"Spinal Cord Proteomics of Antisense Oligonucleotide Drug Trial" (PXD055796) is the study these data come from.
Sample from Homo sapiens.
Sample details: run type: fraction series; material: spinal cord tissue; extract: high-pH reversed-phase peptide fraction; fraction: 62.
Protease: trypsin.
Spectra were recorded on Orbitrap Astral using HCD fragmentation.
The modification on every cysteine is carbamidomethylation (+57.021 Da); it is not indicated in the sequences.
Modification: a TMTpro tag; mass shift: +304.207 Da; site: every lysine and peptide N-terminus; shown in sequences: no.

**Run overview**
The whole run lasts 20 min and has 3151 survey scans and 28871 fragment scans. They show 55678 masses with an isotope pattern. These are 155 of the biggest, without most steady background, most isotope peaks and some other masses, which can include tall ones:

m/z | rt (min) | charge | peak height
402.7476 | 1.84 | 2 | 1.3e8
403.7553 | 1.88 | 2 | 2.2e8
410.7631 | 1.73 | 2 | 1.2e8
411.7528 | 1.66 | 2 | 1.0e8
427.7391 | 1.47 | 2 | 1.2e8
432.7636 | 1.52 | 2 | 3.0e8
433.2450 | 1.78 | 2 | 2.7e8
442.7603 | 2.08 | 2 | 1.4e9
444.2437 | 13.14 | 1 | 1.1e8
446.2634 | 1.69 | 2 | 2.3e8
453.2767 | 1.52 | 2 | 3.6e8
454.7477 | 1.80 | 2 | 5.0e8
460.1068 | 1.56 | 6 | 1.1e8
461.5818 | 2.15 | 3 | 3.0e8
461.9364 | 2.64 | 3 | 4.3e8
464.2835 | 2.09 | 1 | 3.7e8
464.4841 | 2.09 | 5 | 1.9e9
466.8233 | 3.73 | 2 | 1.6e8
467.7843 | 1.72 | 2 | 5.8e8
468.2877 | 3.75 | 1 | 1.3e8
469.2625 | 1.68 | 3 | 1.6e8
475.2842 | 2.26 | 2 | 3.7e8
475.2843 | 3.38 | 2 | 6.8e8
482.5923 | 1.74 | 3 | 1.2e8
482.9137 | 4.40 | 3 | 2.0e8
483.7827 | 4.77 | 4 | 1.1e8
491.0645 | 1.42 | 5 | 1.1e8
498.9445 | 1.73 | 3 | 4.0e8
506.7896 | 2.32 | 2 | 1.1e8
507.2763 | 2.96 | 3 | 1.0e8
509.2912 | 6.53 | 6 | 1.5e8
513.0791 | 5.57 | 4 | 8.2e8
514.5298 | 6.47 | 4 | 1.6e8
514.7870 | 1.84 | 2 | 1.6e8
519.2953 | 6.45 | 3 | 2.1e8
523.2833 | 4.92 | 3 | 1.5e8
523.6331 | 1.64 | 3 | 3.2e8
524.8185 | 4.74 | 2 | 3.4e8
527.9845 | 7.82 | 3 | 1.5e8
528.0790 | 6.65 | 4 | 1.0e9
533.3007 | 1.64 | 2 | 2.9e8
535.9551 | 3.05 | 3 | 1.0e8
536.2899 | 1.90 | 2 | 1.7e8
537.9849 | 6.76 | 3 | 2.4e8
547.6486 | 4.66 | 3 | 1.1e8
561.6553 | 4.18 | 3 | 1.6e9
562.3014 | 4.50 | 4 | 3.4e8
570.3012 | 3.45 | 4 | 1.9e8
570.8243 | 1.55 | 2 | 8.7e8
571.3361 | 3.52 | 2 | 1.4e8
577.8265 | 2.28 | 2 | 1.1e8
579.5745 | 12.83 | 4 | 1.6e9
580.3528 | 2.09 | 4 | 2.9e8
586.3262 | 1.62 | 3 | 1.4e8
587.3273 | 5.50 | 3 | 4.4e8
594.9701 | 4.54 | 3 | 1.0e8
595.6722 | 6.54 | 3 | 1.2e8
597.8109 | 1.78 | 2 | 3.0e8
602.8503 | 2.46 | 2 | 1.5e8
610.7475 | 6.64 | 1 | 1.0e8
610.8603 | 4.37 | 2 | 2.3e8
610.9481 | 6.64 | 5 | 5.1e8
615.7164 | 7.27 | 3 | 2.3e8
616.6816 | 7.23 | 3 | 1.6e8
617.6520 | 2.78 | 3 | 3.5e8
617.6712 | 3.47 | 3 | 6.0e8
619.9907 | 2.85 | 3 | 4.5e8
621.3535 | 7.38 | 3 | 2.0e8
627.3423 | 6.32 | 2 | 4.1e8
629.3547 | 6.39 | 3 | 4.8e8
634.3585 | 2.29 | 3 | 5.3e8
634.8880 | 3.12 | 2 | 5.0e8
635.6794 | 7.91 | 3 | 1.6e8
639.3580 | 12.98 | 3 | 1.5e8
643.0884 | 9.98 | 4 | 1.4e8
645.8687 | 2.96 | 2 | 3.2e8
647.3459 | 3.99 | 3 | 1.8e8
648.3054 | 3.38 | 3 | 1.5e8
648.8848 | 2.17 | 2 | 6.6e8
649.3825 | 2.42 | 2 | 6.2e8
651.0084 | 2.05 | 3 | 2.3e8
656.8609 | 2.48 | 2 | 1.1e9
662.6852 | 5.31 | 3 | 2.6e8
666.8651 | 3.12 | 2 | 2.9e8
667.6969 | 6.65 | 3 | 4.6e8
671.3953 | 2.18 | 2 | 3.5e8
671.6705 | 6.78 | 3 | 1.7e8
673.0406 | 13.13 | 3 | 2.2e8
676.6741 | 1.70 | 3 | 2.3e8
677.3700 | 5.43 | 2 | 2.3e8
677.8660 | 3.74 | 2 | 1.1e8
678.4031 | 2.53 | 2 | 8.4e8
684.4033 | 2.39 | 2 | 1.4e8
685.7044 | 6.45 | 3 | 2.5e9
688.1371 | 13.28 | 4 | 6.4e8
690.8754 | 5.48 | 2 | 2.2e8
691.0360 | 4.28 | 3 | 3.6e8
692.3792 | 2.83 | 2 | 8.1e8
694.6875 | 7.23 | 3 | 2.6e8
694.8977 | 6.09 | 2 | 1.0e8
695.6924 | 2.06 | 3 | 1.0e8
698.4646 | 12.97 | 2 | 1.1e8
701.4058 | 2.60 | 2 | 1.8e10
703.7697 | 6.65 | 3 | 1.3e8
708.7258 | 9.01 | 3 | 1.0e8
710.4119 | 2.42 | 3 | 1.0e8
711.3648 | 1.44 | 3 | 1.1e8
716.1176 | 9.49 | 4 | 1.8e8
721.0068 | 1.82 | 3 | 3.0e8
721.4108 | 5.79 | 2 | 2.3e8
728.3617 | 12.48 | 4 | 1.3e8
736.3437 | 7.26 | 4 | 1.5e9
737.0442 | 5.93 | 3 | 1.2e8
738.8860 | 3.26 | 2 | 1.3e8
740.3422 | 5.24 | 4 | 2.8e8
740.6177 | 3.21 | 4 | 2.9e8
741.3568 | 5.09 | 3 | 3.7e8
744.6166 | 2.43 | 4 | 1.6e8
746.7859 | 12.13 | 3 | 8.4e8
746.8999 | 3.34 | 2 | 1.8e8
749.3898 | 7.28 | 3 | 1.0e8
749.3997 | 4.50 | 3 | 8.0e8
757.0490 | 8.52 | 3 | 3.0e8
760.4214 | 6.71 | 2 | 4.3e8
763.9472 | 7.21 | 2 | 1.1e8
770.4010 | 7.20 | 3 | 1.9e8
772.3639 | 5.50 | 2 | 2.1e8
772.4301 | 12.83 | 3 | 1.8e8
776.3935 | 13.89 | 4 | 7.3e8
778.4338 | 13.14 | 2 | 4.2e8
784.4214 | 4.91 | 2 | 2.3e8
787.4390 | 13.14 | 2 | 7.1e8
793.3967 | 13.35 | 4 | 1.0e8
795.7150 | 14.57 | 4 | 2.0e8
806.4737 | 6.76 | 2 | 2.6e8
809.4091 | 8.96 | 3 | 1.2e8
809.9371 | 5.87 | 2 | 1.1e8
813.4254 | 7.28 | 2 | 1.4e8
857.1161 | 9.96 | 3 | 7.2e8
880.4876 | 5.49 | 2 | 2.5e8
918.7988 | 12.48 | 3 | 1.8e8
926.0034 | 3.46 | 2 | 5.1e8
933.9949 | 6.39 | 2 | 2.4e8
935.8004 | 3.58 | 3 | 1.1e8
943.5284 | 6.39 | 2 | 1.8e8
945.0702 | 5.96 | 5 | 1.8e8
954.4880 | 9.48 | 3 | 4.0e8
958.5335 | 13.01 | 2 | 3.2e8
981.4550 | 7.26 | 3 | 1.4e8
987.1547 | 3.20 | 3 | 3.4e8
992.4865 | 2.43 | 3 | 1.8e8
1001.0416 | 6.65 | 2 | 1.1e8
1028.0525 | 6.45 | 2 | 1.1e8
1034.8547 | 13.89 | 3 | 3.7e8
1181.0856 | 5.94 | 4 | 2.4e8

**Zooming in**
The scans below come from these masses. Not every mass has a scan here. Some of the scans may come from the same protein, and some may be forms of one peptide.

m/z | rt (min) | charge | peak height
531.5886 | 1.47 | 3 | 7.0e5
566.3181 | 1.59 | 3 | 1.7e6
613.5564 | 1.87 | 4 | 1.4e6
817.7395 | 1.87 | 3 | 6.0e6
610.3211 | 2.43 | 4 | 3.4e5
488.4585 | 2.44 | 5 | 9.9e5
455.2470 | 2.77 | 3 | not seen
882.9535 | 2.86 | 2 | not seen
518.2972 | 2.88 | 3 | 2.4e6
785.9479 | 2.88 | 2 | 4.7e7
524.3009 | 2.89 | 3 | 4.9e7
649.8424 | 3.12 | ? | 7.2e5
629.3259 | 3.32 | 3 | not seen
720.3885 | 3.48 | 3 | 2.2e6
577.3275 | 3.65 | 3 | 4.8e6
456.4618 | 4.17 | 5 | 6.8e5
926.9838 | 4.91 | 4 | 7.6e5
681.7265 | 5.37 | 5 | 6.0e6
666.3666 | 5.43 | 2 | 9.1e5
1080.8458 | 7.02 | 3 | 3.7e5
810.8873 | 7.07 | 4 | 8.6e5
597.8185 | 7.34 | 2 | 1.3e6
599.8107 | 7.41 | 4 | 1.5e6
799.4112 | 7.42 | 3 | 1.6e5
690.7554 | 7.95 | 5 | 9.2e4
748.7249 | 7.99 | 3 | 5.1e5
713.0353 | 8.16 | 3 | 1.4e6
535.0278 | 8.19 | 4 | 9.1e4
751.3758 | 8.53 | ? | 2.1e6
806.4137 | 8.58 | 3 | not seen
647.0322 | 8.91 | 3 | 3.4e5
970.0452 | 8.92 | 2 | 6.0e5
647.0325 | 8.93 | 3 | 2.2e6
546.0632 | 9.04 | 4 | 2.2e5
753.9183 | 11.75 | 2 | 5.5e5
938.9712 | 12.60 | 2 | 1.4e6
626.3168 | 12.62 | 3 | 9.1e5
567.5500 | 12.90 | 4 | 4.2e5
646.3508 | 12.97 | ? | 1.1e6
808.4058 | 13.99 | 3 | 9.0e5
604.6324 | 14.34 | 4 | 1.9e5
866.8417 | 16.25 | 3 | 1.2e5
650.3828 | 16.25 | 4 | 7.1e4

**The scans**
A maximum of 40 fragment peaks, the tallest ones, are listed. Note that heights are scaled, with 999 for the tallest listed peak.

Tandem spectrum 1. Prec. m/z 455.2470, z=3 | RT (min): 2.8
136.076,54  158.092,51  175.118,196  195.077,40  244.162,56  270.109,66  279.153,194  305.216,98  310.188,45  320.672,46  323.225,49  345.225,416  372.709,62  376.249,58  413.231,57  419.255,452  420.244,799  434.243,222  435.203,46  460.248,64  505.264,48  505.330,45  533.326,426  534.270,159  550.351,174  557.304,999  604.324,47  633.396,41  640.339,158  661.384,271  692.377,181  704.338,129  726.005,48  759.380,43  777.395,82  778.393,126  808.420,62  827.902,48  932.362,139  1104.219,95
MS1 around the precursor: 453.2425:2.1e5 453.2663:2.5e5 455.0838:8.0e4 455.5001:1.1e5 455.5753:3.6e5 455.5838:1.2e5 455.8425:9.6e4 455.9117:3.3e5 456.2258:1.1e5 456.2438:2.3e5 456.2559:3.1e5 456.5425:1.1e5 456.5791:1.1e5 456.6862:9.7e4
Top hit: NPAGSVVMER
Probability correct: 0.99
Peak annotations: y1-NH3 158.09; y1 175.12; cleaved tag 305.22; b1 419.26; y3 435.20; y4 534.27; y7-H2O 759.38; y7 777.40

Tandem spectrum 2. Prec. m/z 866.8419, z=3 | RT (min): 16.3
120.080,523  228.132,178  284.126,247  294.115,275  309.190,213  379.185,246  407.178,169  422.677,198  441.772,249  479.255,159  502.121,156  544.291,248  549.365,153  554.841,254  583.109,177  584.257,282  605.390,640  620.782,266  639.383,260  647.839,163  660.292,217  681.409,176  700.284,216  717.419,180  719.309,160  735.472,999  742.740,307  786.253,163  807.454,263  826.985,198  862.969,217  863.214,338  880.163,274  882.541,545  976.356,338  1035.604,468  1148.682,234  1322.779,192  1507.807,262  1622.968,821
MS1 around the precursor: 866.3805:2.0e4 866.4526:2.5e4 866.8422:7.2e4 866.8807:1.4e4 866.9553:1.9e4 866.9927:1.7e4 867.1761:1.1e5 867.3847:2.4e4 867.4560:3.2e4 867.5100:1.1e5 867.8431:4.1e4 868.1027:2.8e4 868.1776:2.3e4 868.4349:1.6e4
Top hit: LFGLFLNNVQLGPSLTEK
Probability correct: 0.90
Peak annotations: imm F 120.08; y3 681.41; b4 735.47; b5 882.54; y7 1035.60; y8 1148.68; b9 1322.78

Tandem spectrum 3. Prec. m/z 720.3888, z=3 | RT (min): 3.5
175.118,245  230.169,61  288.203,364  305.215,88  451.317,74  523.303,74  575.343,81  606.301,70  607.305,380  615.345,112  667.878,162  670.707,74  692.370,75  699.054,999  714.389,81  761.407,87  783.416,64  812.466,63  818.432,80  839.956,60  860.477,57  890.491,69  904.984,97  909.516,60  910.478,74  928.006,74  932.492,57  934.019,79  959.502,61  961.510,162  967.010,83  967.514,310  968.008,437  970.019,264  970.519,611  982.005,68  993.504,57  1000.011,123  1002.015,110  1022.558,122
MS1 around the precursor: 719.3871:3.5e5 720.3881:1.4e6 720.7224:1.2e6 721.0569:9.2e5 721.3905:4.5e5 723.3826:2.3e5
Top hit: AQAGEGVRPSPM[+15.9949]QLELR
Probability correct: 0.90
Peak annotations: y1 175.12; y2 288.20; cleaved tag 305.22; b3 575.34; b4-NH3 615.35; prec-CH4SO+++ 699.05; prec-H2O+++ 714.39; b5 761.41; b6 818.43; y9-CH4SO 1022.56

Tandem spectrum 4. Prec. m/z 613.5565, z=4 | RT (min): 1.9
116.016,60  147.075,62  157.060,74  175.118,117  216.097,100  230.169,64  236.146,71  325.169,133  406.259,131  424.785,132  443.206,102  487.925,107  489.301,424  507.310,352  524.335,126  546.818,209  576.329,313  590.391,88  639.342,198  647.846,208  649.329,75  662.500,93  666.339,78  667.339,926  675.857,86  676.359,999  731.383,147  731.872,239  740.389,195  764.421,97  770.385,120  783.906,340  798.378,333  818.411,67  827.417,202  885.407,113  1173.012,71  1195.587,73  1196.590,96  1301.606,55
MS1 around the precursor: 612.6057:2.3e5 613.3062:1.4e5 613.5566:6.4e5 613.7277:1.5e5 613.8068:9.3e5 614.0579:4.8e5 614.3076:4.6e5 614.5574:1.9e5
Top hit: TTCMSSQGSDDEQIKR
Probability correct: 0.99
Peak annotations: y1 175.12; int(SQ) 216.10; b1 406.26; y4++ 424.79; y5++ 489.30; b2 507.31; y6++ 546.82; y2-NH3 590.39; a3 639.34; y8++ 647.85; b3-H2O 649.33; b3 667.34; y9++ 676.36; y10-H2O++ 731.38; y10-NH3++ 731.87; y10++ 740.39; a4 770.39; y11++ 783.91; b4 798.38; y12-H2O++ 818.41; y12++ 827.42; b5 885.41

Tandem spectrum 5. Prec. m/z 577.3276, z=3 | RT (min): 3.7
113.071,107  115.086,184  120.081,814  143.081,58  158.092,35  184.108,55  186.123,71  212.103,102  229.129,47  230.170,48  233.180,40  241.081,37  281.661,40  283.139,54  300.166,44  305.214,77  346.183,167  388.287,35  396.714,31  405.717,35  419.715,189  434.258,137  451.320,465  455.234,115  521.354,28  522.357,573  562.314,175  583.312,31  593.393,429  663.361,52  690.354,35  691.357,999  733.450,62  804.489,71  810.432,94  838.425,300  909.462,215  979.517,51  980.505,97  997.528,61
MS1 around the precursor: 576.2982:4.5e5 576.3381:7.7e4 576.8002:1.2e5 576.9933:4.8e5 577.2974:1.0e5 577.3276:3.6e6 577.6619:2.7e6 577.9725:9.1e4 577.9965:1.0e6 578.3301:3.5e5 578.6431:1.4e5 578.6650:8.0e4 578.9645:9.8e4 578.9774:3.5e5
Top hit: EQEFAAR[+0.9840]AAK
Probability correct: 0.90
Peak annotations: int(AA-CO) 115.09; imm F 120.08; int(AA) 143.08; int(AR[+0.9840]) 229.13; int(AAR[+0.9840]) 300.17; cleaved tag 305.21; b1 434.26; y1 451.32; y2 522.36; b2 562.31; y3 593.39; a3 663.36; b3 691.36; y4-NH3 733.45; y5-NH3 804.49; a4 810.43; b4 838.43; b5 909.46; b6 980.51

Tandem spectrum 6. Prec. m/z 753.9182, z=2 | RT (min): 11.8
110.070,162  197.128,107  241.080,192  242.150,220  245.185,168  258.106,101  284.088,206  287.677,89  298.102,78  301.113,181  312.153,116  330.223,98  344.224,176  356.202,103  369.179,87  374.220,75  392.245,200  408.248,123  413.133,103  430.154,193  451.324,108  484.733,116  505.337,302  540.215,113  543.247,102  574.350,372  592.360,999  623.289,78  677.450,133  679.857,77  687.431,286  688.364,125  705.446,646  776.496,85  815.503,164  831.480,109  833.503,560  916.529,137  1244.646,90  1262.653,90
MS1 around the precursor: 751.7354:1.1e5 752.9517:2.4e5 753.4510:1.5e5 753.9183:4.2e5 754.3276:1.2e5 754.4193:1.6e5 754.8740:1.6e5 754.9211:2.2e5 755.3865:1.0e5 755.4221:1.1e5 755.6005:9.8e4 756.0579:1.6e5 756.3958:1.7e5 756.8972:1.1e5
Top hit: SLSLQEGDQLL
Probability correct: 0.99
Peak annotations: int(LQ) 242.15; y2 245.19; int(QE) 258.11; int(GDQ) 301.11; b1 392.25; int(QEGD) 430.15; b3-H2O 574.35; b3 592.36; a4 677.45; b4-H2O 687.43; b4 705.45; b5 833.50; b9-H2O 1244.65; b9 1262.65

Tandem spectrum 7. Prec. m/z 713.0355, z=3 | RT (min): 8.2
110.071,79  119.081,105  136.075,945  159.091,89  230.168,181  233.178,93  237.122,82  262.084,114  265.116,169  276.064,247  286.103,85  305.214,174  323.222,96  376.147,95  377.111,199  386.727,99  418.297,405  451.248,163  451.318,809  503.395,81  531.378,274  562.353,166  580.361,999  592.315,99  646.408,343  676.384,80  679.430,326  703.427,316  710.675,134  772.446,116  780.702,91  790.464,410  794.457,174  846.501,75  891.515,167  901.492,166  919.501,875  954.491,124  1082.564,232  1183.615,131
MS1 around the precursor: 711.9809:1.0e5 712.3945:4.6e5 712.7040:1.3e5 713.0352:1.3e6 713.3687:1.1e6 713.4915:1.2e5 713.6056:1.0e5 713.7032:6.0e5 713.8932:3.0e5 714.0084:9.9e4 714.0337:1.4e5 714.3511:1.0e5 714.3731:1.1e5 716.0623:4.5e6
Top hit: LLDGSEYTCDVEK
Probability correct: 0.99
Peak annotations: imm Y 136.08; int(YT-CO) 237.12; int(TC) 262.08; int(YT) 265.12; int(CD) 276.06; cleaved tag 305.21; int(TCD) 377.11; b1 418.30; y1 451.32; b2 531.38; y2-H2O 562.35; y2 580.36; b3 646.41; y3 679.43; b4 703.43; b5-H2O 772.45; b5 790.46; y4 794.46; b6-H2O 901.49; b6 919.50; y5 954.49; b7 1082.56; b8 1183.62

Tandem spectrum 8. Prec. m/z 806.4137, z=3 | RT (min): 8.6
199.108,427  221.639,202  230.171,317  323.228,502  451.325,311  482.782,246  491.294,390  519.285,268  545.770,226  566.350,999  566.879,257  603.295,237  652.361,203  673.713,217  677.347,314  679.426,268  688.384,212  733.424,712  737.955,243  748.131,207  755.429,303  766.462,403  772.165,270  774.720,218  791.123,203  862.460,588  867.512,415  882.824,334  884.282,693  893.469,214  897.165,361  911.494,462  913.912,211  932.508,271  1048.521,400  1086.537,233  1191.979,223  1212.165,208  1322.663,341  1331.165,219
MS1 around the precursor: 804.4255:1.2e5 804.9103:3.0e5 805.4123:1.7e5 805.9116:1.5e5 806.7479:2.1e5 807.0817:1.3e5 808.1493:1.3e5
Top hit: WLEEADSSSGSPTSIDK
Probability correct: 0.99
Peak annotations: y1 451.33; y6++ 482.78; b1 491.29; y2 566.35; y3 679.43; b3 733.42; y4 766.46; b4 862.46; y5 867.51; b6 1048.52

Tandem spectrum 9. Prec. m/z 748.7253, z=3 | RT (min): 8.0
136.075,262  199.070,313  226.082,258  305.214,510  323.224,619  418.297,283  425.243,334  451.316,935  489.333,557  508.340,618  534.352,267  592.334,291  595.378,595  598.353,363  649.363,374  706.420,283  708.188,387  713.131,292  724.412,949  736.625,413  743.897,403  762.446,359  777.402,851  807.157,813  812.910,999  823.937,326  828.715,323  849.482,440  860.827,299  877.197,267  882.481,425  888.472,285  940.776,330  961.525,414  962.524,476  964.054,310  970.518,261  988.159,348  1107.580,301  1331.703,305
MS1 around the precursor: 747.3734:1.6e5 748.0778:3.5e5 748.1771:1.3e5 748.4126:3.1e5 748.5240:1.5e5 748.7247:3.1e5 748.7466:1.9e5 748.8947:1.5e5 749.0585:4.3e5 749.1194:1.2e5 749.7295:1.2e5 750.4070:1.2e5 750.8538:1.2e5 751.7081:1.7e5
Top hit: LACLSEEGNEIESGK
Probability correct: 0.99
Peak annotations: cleaved tag 305.21; b1 418.30; y1 451.32; b2 489.33; y2 508.34; b3 649.36; y4 724.41; b4 762.45; b5 849.48

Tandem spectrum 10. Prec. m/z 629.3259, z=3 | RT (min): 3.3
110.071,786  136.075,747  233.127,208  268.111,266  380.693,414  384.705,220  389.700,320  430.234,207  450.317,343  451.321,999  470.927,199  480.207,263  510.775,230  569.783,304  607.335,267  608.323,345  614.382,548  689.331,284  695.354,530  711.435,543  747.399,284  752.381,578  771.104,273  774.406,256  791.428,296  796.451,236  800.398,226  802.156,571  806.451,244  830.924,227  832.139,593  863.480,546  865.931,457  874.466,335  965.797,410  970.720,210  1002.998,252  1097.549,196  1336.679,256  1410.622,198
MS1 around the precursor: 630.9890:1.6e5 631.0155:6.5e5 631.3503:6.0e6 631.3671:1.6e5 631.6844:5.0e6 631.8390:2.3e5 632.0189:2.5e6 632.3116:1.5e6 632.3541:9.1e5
Top hit: TDSSTESYPYK
Probability correct: 0.99
Peak annotations: imm Y 136.08; y1 451.32; b3 608.32; y2 614.38; b4 695.35; y3 711.44

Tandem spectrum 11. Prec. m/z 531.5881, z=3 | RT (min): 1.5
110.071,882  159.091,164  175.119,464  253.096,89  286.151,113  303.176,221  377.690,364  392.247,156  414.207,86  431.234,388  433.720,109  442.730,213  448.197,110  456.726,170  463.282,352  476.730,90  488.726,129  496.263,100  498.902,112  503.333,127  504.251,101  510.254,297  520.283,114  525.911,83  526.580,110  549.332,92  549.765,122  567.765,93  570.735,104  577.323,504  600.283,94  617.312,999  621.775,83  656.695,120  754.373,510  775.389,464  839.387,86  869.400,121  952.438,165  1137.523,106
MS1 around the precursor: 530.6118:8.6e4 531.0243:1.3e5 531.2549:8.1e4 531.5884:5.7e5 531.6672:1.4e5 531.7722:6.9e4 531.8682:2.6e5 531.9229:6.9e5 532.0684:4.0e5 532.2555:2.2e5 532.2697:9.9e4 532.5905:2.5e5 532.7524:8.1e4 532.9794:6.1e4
Top hit: SANM[+15.9949]DHWQQR
Probability correct: 0.99
Peak annotations: imm H 110.07; imm W 159.09; y1 175.12; y2-NH3 286.15; y2 303.18; y5++ 377.69; b1 392.25; y3-NH3 414.21; y3 431.23; b2 463.28; b6++ 488.73; prec-CH4SO+++ 510.25; prec-NH3+++ 525.91; a3 549.33; b3 577.32; y4-NH3 600.28; y4 617.31; y5 754.37; b5-CH4SO 775.39; b5 839.39; y6 869.40; y7-CH4SO 952.44

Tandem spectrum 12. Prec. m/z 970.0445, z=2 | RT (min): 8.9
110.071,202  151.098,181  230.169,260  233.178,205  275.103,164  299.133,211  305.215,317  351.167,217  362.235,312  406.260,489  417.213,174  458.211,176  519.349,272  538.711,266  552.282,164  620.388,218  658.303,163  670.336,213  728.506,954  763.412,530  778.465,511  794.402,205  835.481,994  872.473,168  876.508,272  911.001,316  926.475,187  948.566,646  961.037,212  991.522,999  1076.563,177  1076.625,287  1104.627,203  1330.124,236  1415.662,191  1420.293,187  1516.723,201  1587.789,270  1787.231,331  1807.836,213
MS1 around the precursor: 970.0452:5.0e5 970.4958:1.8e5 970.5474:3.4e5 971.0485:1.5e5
Top hit: TLEDIDLGPTEK
Probability correct: 0.99
Peak annotations: cleaved tag 305.22; b1 406.26; b2 519.35; a3 620.39; b4 763.41; y4 778.47; y5 835.48; b5 876.51; y6 948.57; prec-H2O++ 961.04; b6 991.52; b7 1104.63

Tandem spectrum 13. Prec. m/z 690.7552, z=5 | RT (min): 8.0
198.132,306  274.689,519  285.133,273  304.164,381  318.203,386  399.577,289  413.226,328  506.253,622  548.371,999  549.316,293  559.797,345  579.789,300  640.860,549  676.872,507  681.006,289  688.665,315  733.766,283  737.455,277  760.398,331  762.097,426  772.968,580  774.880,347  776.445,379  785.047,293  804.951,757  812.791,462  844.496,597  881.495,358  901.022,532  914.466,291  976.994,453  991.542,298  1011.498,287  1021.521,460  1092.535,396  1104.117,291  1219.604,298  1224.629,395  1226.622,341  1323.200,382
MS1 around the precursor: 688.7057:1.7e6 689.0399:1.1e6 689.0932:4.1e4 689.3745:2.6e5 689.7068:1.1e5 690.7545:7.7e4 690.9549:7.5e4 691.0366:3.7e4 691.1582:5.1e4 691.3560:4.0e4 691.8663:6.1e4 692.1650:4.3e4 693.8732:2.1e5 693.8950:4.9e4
Top hit: SKDHFGLEGDEESTMLEDSVSPK
Probability correct: 0.60
Peak annotations: y2++ 274.69; y3++ 318.20; y2 548.37; b6++ 640.86; b12++ 976.99; b13-H2O++ 1011.50

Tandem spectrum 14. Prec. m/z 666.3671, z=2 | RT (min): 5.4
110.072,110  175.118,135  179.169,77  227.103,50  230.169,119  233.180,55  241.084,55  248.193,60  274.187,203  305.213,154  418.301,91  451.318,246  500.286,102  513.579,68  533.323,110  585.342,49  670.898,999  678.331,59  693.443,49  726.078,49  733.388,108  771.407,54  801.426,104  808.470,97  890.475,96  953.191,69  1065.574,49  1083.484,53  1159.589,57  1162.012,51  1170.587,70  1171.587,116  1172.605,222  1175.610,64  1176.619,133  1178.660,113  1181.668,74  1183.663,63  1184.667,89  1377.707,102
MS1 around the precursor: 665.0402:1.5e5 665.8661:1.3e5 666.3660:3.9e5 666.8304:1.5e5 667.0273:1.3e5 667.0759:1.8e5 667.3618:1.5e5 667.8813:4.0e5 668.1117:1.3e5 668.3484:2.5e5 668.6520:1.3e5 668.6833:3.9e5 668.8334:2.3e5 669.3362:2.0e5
Top hit: PEMAVPEVR
Probability correct: 0.85
Peak annotations: y1 175.12; y2 274.19; cleaved tag 305.21; y4 500.29; b4 733.39; y7 801.43

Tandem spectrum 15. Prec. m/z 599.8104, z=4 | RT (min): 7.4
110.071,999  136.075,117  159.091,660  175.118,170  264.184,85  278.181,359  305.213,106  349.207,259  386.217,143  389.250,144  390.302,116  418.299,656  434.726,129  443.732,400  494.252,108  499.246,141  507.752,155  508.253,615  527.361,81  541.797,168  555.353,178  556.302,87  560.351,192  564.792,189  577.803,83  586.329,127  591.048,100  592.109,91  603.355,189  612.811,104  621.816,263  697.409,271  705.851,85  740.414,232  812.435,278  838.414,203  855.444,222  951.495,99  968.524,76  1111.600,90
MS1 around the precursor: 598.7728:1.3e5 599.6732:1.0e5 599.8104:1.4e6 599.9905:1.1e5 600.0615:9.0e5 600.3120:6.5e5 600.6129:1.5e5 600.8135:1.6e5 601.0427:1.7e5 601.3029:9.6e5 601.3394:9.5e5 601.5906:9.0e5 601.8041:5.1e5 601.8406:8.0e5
Top hit: LHTDDELNWLDHGR[+0.9840]TLR
Probability correct: 0.90
Peak annotations: imm H 110.07; imm W 159.09; y1 175.12; b2++ 278.18; cleaved tag 305.21; b4++ 386.22; y3 389.25; a1 390.30; b1 418.30; b5-H2O++ 434.73; b5++ 443.73; b6-H2O++ 499.25; b6++ 508.25; a2 527.36; b2 555.35; b7++ 564.79; y9++ 577.80; y5-NH3 586.33; y5 603.36; b8-H2O++ 612.81; b8++ 621.82; b9-H2O++ 705.85; y6 740.41; y7-NH3 838.41; y7 855.44; y8-NH3 951.50; y8 968.52

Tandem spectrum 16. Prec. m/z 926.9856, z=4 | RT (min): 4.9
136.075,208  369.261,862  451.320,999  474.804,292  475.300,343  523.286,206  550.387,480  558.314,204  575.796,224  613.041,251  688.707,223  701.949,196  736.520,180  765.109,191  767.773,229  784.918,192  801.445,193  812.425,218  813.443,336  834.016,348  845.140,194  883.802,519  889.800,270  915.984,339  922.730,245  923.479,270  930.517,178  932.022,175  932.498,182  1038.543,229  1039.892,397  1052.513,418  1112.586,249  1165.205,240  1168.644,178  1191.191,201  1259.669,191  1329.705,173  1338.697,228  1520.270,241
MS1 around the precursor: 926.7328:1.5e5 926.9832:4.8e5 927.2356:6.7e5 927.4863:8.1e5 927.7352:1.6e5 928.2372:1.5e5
Top hit: unidentified

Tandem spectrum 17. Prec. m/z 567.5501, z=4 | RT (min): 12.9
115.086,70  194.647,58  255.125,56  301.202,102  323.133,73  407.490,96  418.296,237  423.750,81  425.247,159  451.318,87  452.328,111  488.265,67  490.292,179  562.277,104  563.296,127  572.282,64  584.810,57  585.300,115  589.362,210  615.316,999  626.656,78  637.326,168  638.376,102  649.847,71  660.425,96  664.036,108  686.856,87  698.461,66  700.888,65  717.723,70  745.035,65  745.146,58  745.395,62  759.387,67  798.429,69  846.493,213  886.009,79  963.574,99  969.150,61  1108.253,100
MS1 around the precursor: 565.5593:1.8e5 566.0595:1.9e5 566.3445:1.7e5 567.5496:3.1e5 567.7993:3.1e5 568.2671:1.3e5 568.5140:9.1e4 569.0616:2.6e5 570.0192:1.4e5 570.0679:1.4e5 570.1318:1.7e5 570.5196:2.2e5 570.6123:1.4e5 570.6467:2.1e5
Top hit: GQVLNSDELQELYEGLR
Probability correct: 0.60
Peak annotations: b2 490.29; prec-NH3++++ 563.30; b3 589.36; y5 637.33

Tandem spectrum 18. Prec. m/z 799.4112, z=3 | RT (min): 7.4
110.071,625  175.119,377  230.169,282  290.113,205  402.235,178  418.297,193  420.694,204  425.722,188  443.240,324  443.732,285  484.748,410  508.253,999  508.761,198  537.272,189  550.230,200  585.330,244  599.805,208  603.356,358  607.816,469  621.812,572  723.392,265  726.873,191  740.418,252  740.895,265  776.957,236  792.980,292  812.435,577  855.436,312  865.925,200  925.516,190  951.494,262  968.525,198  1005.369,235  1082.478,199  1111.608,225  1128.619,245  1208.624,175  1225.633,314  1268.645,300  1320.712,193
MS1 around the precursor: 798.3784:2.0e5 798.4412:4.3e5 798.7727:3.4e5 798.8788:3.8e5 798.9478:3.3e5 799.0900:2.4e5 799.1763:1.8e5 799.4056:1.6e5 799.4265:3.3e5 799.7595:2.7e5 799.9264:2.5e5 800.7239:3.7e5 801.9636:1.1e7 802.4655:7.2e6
Same neutral mass as scan 15, in a different charge state and at about the same time. The peaks in common include that scan's b5++, b6++, b8++, y1, y5, y6, y7 and y8.
Top hit: LHTDDELNWLDHGR[+0.9840]TLR
Probability correct: 0.90
Peak annotations: imm H 110.07; y1 175.12; b1 418.30; b5++ 443.73; b6++ 508.25; y5 603.36; b8++ 621.81; y6-NH3 723.39; y6 740.42; y7 855.44; y8-NH3 951.49; y8 968.53; y10 1268.65

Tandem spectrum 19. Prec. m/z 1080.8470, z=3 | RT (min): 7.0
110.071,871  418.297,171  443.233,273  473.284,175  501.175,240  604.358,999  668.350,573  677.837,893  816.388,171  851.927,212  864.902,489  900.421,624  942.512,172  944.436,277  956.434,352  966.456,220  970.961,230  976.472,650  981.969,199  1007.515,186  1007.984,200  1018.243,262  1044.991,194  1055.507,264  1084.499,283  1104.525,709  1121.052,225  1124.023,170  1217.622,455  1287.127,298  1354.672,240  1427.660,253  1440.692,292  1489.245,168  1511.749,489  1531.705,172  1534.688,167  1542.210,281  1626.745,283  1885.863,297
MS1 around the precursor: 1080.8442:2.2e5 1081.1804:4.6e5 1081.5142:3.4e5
Top hit: LGEPCDQLHVCDASQGLVCQPGAGPGGR picked at isotope +1
Probability correct: 0.99
Peak annotations: imm H 110.07; b1 418.30; y5 443.23; int(PCDQ) 501.18; b3 604.36; y8 668.35; b9++ 677.84; b12++ 864.90; b13++ 900.42; y10 956.43; b6 976.47; b15++ 1007.98; y11 1055.51; b17-NH3++ 1084.50; b7 1104.53; y22-NH3++ 1124.02; b8 1217.62; b9 1354.67; b24++ 1427.66; y15 1440.69; y16 1511.75; y17 1626.75; y19 1885.86

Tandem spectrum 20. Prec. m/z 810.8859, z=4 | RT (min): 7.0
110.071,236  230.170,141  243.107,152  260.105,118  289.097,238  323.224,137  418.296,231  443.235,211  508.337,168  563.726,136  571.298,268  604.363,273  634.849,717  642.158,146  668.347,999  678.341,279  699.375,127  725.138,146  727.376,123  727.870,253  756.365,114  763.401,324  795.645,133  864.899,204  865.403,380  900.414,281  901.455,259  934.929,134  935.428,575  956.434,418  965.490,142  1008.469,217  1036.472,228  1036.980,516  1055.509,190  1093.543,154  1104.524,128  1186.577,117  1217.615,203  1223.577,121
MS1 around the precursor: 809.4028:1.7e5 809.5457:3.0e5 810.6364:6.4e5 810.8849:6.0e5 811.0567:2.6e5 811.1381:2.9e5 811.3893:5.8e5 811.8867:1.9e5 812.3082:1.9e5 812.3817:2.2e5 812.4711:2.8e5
Top hit: LGEPCDQLHVCDASQGLVCQPGAGPGGR picked at isotope +1
Probability correct: 0.90
Peak annotations: imm H 110.07; int(VC) 260.11; int(CQ) 289.10; b1 418.30; y5 443.24; y7 571.30; b3 604.36; y8 668.35; b10++ 727.38; y16++ 756.37; b12++ 864.90; b12++ iso1 865.40; b13++ 900.41; b14-H2O++ 934.93; b14-NH3++ 935.43; y10 956.43; b16++ 1036.47; b16++ iso1 1036.98; y11 1055.51; b7 1104.52; b8 1217.62

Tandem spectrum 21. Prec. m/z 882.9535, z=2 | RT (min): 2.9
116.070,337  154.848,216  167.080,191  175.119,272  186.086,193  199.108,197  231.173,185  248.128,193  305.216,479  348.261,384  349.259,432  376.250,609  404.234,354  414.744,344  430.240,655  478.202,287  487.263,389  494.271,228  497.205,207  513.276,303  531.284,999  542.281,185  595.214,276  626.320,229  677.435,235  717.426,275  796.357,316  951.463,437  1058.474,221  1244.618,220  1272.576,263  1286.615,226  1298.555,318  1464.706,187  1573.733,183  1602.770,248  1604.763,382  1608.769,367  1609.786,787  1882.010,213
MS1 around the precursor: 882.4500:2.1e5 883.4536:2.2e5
Top hit: AVQNVGNMDTPASR picked at isotope +1
Probability correct: 0.85
Peak annotations: y1 175.12; cleaved tag 305.22; b1 376.25; y4 430.24; y5-H2O 513.28; y5 531.28; b4 717.43; y12-NH3 1272.58

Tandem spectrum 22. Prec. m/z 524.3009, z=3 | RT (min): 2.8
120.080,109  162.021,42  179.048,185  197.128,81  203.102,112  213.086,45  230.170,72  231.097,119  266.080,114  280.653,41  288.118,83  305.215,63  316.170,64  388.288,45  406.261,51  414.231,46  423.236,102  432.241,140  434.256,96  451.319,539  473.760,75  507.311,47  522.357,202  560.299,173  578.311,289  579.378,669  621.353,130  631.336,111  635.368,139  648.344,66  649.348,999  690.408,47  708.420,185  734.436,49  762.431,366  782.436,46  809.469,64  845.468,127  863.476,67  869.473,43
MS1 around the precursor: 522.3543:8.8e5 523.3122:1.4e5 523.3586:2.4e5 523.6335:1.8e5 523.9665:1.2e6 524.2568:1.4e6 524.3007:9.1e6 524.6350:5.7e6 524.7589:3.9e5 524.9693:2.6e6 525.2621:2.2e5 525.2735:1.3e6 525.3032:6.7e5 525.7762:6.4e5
Top hit: EGSALTEGAK
Probability correct: 0.99
Peak annotations: int(TE-CO) 203.10; int(TE-H2O) 213.09; int(TE) 231.10; int(TEG) 288.12; cleaved tag 305.22; a1 406.26; b1 434.26; y1 451.32; y2 522.36; b3-H2O 560.30; b3 578.31; y3 579.38; a4 621.35; b4-H2O 631.34; b4 649.35; y4-H2O 690.41; y4 708.42; a5 734.44; b5 762.43; y5 809.47; b6-H2O 845.47; b6 863.48

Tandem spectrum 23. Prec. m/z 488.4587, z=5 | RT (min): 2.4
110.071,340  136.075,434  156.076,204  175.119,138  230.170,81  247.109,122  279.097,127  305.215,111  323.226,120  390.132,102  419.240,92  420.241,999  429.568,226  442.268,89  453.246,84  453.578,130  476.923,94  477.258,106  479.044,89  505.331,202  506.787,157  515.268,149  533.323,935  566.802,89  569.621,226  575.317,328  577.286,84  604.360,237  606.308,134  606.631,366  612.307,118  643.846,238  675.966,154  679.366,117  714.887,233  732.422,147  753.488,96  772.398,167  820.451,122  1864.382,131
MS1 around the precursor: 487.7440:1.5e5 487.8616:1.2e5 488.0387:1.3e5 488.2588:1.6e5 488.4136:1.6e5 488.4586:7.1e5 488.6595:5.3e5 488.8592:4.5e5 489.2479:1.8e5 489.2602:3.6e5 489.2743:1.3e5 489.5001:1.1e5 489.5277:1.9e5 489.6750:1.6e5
Top hit: DLAQYDAAHHEEFKR
Probability correct: 0.99
Peak annotations: imm H 110.07; imm Y 136.08; y1 175.12; int(YD) 279.10; cleaved tag 305.22; b1 420.24; y7+++ 429.57; y4++ 442.27; y8+++ 453.25; y8+++ iso1 453.58; y9+++ 476.92; y9+++ iso1 477.26; a2 505.33; y5++ 506.79; y10+++ 515.27; b2 533.32; y6-NH3++ 566.80; y11+++ 569.62; y6++ 575.32; b3 604.36; y12+++ 612.31; y7++ 643.85; y8++ 679.37; y9++ 714.89; b4 732.42; y10++ 772.40

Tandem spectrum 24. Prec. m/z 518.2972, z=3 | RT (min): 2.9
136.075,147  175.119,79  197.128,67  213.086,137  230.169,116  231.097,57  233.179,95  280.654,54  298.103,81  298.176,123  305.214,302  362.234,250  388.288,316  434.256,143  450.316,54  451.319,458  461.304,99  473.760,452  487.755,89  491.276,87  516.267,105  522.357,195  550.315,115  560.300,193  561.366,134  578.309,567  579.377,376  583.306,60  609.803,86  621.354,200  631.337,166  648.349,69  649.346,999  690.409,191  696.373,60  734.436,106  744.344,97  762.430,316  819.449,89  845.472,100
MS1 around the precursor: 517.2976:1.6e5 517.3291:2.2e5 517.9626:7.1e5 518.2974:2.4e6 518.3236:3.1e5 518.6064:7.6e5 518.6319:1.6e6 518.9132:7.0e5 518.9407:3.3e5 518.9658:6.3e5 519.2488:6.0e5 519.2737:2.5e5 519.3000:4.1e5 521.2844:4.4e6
Top hit: EGSALTE[-18.0106]GAK
Probability correct: 0.50
Alternative assignments: EGSALT[-18.0106]EGAK (confidence 0.40)
The doubt is over which residue is modified.
Peak annotations, assuming the first: int(TE[-18.0106]) 213.09; cleaved tag 305.21; b1 434.26; y1 451.32; b2 491.28; y2 522.36; a3 550.32; b3-H2O 560.30; y3-H2O 561.37; b3 578.31; y3 579.38; a4 621.35; b4-H2O 631.34; b4 649.35; y4 690.41; a5 734.44; b5 762.43; b6-H2O 845.47

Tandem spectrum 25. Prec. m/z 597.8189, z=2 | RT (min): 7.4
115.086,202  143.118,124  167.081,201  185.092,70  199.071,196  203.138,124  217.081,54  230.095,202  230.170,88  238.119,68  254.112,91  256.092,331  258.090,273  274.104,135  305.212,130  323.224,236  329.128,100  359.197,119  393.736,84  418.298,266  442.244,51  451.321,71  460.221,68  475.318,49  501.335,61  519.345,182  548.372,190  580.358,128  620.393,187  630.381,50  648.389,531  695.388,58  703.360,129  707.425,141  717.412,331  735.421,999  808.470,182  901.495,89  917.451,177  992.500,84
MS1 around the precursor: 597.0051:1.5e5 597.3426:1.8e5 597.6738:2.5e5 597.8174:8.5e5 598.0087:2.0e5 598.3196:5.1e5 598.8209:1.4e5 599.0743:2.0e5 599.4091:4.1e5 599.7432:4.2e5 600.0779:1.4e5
Top hit: LTESPCAL
Probability correct: 0.98
Peak annotations: int(SP-H2O) 167.08; int(SP) 185.09; int(ES-H2O) 199.07; y2 203.14; int(ES) 217.08; int(PC-CO) 230.10; int(PC) 258.09; cleaved tag 305.21; int(PCA) 329.13; b1 418.30; y4 460.22; b2-H2O 501.34; b2 519.35; a3 620.39; b3-H2O 630.38; b3 648.39; a4 707.43; b4-H2O 717.41; b4 735.42; b6 992.50

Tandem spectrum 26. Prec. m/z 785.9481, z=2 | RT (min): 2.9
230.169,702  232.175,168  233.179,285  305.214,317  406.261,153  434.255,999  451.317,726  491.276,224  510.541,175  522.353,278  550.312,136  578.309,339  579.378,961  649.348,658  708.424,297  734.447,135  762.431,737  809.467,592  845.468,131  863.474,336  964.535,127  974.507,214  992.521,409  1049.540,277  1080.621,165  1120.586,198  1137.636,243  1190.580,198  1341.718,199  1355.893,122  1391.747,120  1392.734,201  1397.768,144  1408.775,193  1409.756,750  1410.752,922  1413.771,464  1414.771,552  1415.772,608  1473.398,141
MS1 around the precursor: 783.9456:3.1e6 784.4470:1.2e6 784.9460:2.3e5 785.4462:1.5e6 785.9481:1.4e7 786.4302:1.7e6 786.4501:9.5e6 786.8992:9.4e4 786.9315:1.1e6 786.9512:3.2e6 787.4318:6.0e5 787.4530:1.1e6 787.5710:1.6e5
The same neutral mass as scan 22, in a different charge state and at about the same time. The peaks in common include that scan's b4, b5, b6, y1, y2, y3, y4 and y5.
Top hit: EGSALTEGAK
Probability correct: 0.99
Peak annotations: cleaved tag 305.21; a1 406.26; b1 434.26; y1 451.32; b2 491.28; y2 522.35; a3 550.31; b3 578.31; y3 579.38; b4 649.35; y4 708.42; b5 762.43; y5 809.47; b6-H2O 845.47; b6 863.47; b7-H2O 974.51; b7 992.52; b8 1049.54; y8 1080.62; b9 1120.59; y9 1137.64

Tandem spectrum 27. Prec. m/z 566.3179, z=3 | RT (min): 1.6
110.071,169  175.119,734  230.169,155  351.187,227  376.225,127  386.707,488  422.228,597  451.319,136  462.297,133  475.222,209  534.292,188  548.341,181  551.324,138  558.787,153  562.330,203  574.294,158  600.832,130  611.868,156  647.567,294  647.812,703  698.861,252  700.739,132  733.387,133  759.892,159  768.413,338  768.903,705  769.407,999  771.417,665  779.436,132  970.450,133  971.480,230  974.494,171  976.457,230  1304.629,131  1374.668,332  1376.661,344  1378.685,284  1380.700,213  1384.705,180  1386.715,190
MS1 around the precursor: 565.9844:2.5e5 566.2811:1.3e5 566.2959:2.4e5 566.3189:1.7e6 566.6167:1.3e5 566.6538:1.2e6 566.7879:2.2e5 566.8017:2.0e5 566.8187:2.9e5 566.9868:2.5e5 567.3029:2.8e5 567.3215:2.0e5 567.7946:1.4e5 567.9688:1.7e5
Top hit: GKEAEVQGDR
Probability correct: 0.50
Peak annotations: y1 175.12; b3++ 462.30; y4 475.22; b5++ 562.33; y5 574.29; b6++ 611.87

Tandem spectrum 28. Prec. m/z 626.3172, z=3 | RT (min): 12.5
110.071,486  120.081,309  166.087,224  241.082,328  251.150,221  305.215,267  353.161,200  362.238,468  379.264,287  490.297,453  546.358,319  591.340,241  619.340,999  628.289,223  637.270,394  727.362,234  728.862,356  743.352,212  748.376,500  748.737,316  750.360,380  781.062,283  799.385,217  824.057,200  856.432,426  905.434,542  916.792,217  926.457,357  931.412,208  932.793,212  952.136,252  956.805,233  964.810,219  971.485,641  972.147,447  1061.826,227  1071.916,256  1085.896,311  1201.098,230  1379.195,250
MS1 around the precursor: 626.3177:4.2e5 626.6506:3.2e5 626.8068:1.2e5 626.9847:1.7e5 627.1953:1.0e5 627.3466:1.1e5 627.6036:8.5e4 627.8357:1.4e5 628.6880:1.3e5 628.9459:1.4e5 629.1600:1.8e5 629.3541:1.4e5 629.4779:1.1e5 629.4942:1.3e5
Top hit: GQEETPSWEHILF
Probability correct: 0.99
Peak annotations: imm H 110.07; imm F 120.08; y1 166.09; cleaved tag 305.22; b1 362.24; b2 490.30; a3 591.34; b3 619.34; int(PSWEH) 637.27; b10++ 743.35; b4 748.38; int(PSWEHI) 750.36; b12++ 856.43

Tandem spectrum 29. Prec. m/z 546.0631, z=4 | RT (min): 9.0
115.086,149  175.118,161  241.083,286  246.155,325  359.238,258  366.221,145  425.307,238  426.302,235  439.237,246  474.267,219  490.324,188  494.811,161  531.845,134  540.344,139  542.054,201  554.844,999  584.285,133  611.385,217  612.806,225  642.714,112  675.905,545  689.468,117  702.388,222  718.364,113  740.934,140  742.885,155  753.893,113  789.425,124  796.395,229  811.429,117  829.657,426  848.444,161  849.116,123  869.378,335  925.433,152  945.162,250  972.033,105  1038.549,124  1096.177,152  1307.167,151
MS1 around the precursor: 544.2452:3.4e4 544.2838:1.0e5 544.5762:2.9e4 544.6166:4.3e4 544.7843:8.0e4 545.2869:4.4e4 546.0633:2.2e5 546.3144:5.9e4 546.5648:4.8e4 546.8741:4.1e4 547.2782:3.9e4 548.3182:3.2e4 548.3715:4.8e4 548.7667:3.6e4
Top hit: LKEELEEAR[+0.9840]DIAR
Probability correct: 0.90
Peak annotations: y1 175.12; y2 246.16; y3 359.24; y4 474.27; b3++ 490.32; b4++ 554.84; b5++ 611.39; b6++ 675.91; y6 702.39

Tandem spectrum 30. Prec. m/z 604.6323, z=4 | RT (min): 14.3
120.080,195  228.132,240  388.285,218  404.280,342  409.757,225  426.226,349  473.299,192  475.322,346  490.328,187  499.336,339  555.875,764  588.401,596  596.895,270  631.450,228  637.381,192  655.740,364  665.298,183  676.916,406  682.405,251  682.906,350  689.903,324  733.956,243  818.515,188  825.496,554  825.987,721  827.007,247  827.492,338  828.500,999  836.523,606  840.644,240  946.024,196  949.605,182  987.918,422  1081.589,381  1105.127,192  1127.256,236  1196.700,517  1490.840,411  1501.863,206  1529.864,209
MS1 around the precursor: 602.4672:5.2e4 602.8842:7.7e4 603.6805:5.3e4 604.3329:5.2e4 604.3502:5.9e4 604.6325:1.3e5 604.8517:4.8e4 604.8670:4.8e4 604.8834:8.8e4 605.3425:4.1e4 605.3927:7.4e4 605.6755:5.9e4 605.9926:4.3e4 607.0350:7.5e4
Top hit: VAIFTLINEINKK
Probability correct: 0.99
Peak annotations: imm F 120.08; b1 404.28; b2 475.32; y3++ 499.34; y4++ 555.88; b3 588.40; y7++ 733.96; b5-H2O 818.52; b5 836.52; b6 949.61

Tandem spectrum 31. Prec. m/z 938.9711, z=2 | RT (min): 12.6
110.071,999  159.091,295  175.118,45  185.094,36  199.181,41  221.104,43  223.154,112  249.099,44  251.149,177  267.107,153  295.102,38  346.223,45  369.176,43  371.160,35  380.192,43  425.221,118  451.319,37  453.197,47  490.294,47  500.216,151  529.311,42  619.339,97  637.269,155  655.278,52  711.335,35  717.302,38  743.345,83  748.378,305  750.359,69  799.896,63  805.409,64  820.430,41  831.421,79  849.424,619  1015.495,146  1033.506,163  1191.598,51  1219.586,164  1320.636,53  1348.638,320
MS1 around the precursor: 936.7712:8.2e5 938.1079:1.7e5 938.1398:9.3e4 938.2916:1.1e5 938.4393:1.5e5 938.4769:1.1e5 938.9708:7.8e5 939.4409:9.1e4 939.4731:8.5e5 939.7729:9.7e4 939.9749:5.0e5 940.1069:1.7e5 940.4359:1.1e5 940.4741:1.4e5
The same neutral mass as scan 28, in a different charge state and at about the same time. The peaks in common include scan 28's b2, b3, b4 and b10++.
Top hit: GQEETPSWEHILF
Probability correct: 0.99
Peak annotations: imm H 110.07; imm W 159.09; int(HI-CO) 223.15; int(EH-H2O) 249.10; int(HI) 251.15; int(EH) 267.11; int(EHI) 380.19; b2 490.29; int(PSWE) 500.22; y4 529.31; b3 619.34; int(PSWEH) 637.27; b10++ 743.35; b4 748.38; int(PSWEHI) 750.36; b11++ 799.90; b5-H2O 831.42; b5 849.42; b7-H2O 1015.50; b7 1033.51; a8 1191.60; b8 1219.59; a9 1320.64; b9 1348.64

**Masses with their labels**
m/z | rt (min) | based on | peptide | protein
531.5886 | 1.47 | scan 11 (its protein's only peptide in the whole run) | SANM[+15.9949]DHWQQR | MAT2B (rests on one peptide)
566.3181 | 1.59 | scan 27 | GKEAEVQGDR (uncertain) | PRX, if the peptide is right
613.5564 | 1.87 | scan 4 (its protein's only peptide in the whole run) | TTCMSSQGSDDEQIKR | SEPTIN10 (rests on one peptide)
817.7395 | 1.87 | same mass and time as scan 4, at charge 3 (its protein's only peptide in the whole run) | TTCMSSQGSDDEQIKR | SEPTIN10 (rests on one peptide)
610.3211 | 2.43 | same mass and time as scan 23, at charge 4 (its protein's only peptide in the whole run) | DLAQYDAAHHEEFKR | NUCB1 (rests on one peptide)
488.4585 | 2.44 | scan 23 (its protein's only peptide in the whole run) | DLAQYDAAHHEEFKR | NUCB1 (rests on one peptide)
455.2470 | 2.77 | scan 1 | NPAGSVVMER | PDXK
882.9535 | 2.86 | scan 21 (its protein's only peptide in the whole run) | AVQNVGNMDTPASR picked at isotope +1 | RASA4 (or a close relative) (rests on one peptide)
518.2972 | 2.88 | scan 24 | EGSALTE[-18.0106]GAK (site uncertain) | EPB41L3
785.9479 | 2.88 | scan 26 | EGSALTEGAK | EPB41L3
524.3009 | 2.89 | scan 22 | EGSALTEGAK | EPB41L3
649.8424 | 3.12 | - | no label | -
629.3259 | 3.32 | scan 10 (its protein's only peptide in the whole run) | TDSSTESYPYK | USP54 (rests on one peptide)
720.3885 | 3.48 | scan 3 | AQAGEGVRPSPM[+15.9949]QLELR | PDXK
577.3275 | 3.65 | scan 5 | EQEFAAR[+0.9840]AAK | EPB41L3
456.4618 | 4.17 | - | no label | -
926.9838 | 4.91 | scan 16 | no label | -
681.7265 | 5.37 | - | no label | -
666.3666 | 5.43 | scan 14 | PEMAVPEVR | PRX
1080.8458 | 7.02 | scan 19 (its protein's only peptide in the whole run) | LGEPCDQLHVCDASQGLVCQPGAGPGGR picked at isotope +1 | CCN5 (rests on one peptide)
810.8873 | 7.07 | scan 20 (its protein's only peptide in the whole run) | LGEPCDQLHVCDASQGLVCQPGAGPGGR picked at isotope +1 | CCN5 (rests on one peptide)
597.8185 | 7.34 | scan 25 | LTESPCAL | HSP90B1
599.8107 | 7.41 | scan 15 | LHTDDELNWLDHGR[+0.9840]TLR | TLN1
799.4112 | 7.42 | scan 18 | LHTDDELNWLDHGR[+0.9840]TLR | TLN1
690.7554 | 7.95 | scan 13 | SKDHFGLEGDEESTMLEDSVSPK (uncertain) | TLN1, if the peptide is right
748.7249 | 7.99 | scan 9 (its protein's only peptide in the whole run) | LACLSEEGNEIESGK | DIS3 (rests on one peptide)
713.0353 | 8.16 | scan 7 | LLDGSEYTCDVEK | EPB41L3
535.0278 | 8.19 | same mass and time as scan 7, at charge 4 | LLDGSEYTCDVEK | EPB41L3
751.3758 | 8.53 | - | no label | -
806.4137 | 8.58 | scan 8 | WLEEADSSSGSPTSIDK | POU3F2
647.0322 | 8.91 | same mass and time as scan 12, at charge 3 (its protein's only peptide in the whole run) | TLEDIDLGPTEK | CLYBL (rests on one peptide)
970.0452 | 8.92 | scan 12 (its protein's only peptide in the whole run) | TLEDIDLGPTEK | CLYBL (rests on one peptide)
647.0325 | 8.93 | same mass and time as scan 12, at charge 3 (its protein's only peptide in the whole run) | TLEDIDLGPTEK | CLYBL (rests on one peptide)
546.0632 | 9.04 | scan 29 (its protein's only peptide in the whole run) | LKEELEEAR[+0.9840]DIAR | EIF4G1 (rests on one peptide)
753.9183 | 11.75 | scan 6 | SLSLQEGDQLL | PRX
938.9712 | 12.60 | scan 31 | GQEETPSWEHILF | NT5C
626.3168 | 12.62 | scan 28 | GQEETPSWEHILF | NT5C
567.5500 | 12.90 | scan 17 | GQVLNSDELQELYEGLR (uncertain) | PDXK, if the peptide is right
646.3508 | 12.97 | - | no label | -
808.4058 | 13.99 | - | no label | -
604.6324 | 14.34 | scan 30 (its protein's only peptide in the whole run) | VAIFTLINEINKK | TRIM33 (rests on one peptide)
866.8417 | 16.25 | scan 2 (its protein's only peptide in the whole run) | LFGLFLNNVQLGPSLTEK | TLR3 (rests on one peptide)
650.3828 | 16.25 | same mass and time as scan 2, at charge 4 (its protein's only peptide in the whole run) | LFGLFLNNVQLGPSLTEK | TLR3 (rests on one peptide)

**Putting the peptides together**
- Scans 1 and 3: 2 peptides of Pyridoxal kinase (PDXK, O00764). These scans cover residues 209-218 and 276-292 of its 312 residues. Scan 17 may belong here too.
- Scans 5, 7, 22, 24 and 26: 3 peptides of Band 4.1-like protein 3 (EPB41L3, Q9Y2J2). These scans cover residues 66-75, 116-128 and 893-902 of its 1087 residues.
- Scans 6 and 14: 2 peptides of Periaxin (PRX, Q9BXM0). These scans cover residues 56-66 and 482-490 of its 1461 residues. Scan 27 may belong here too.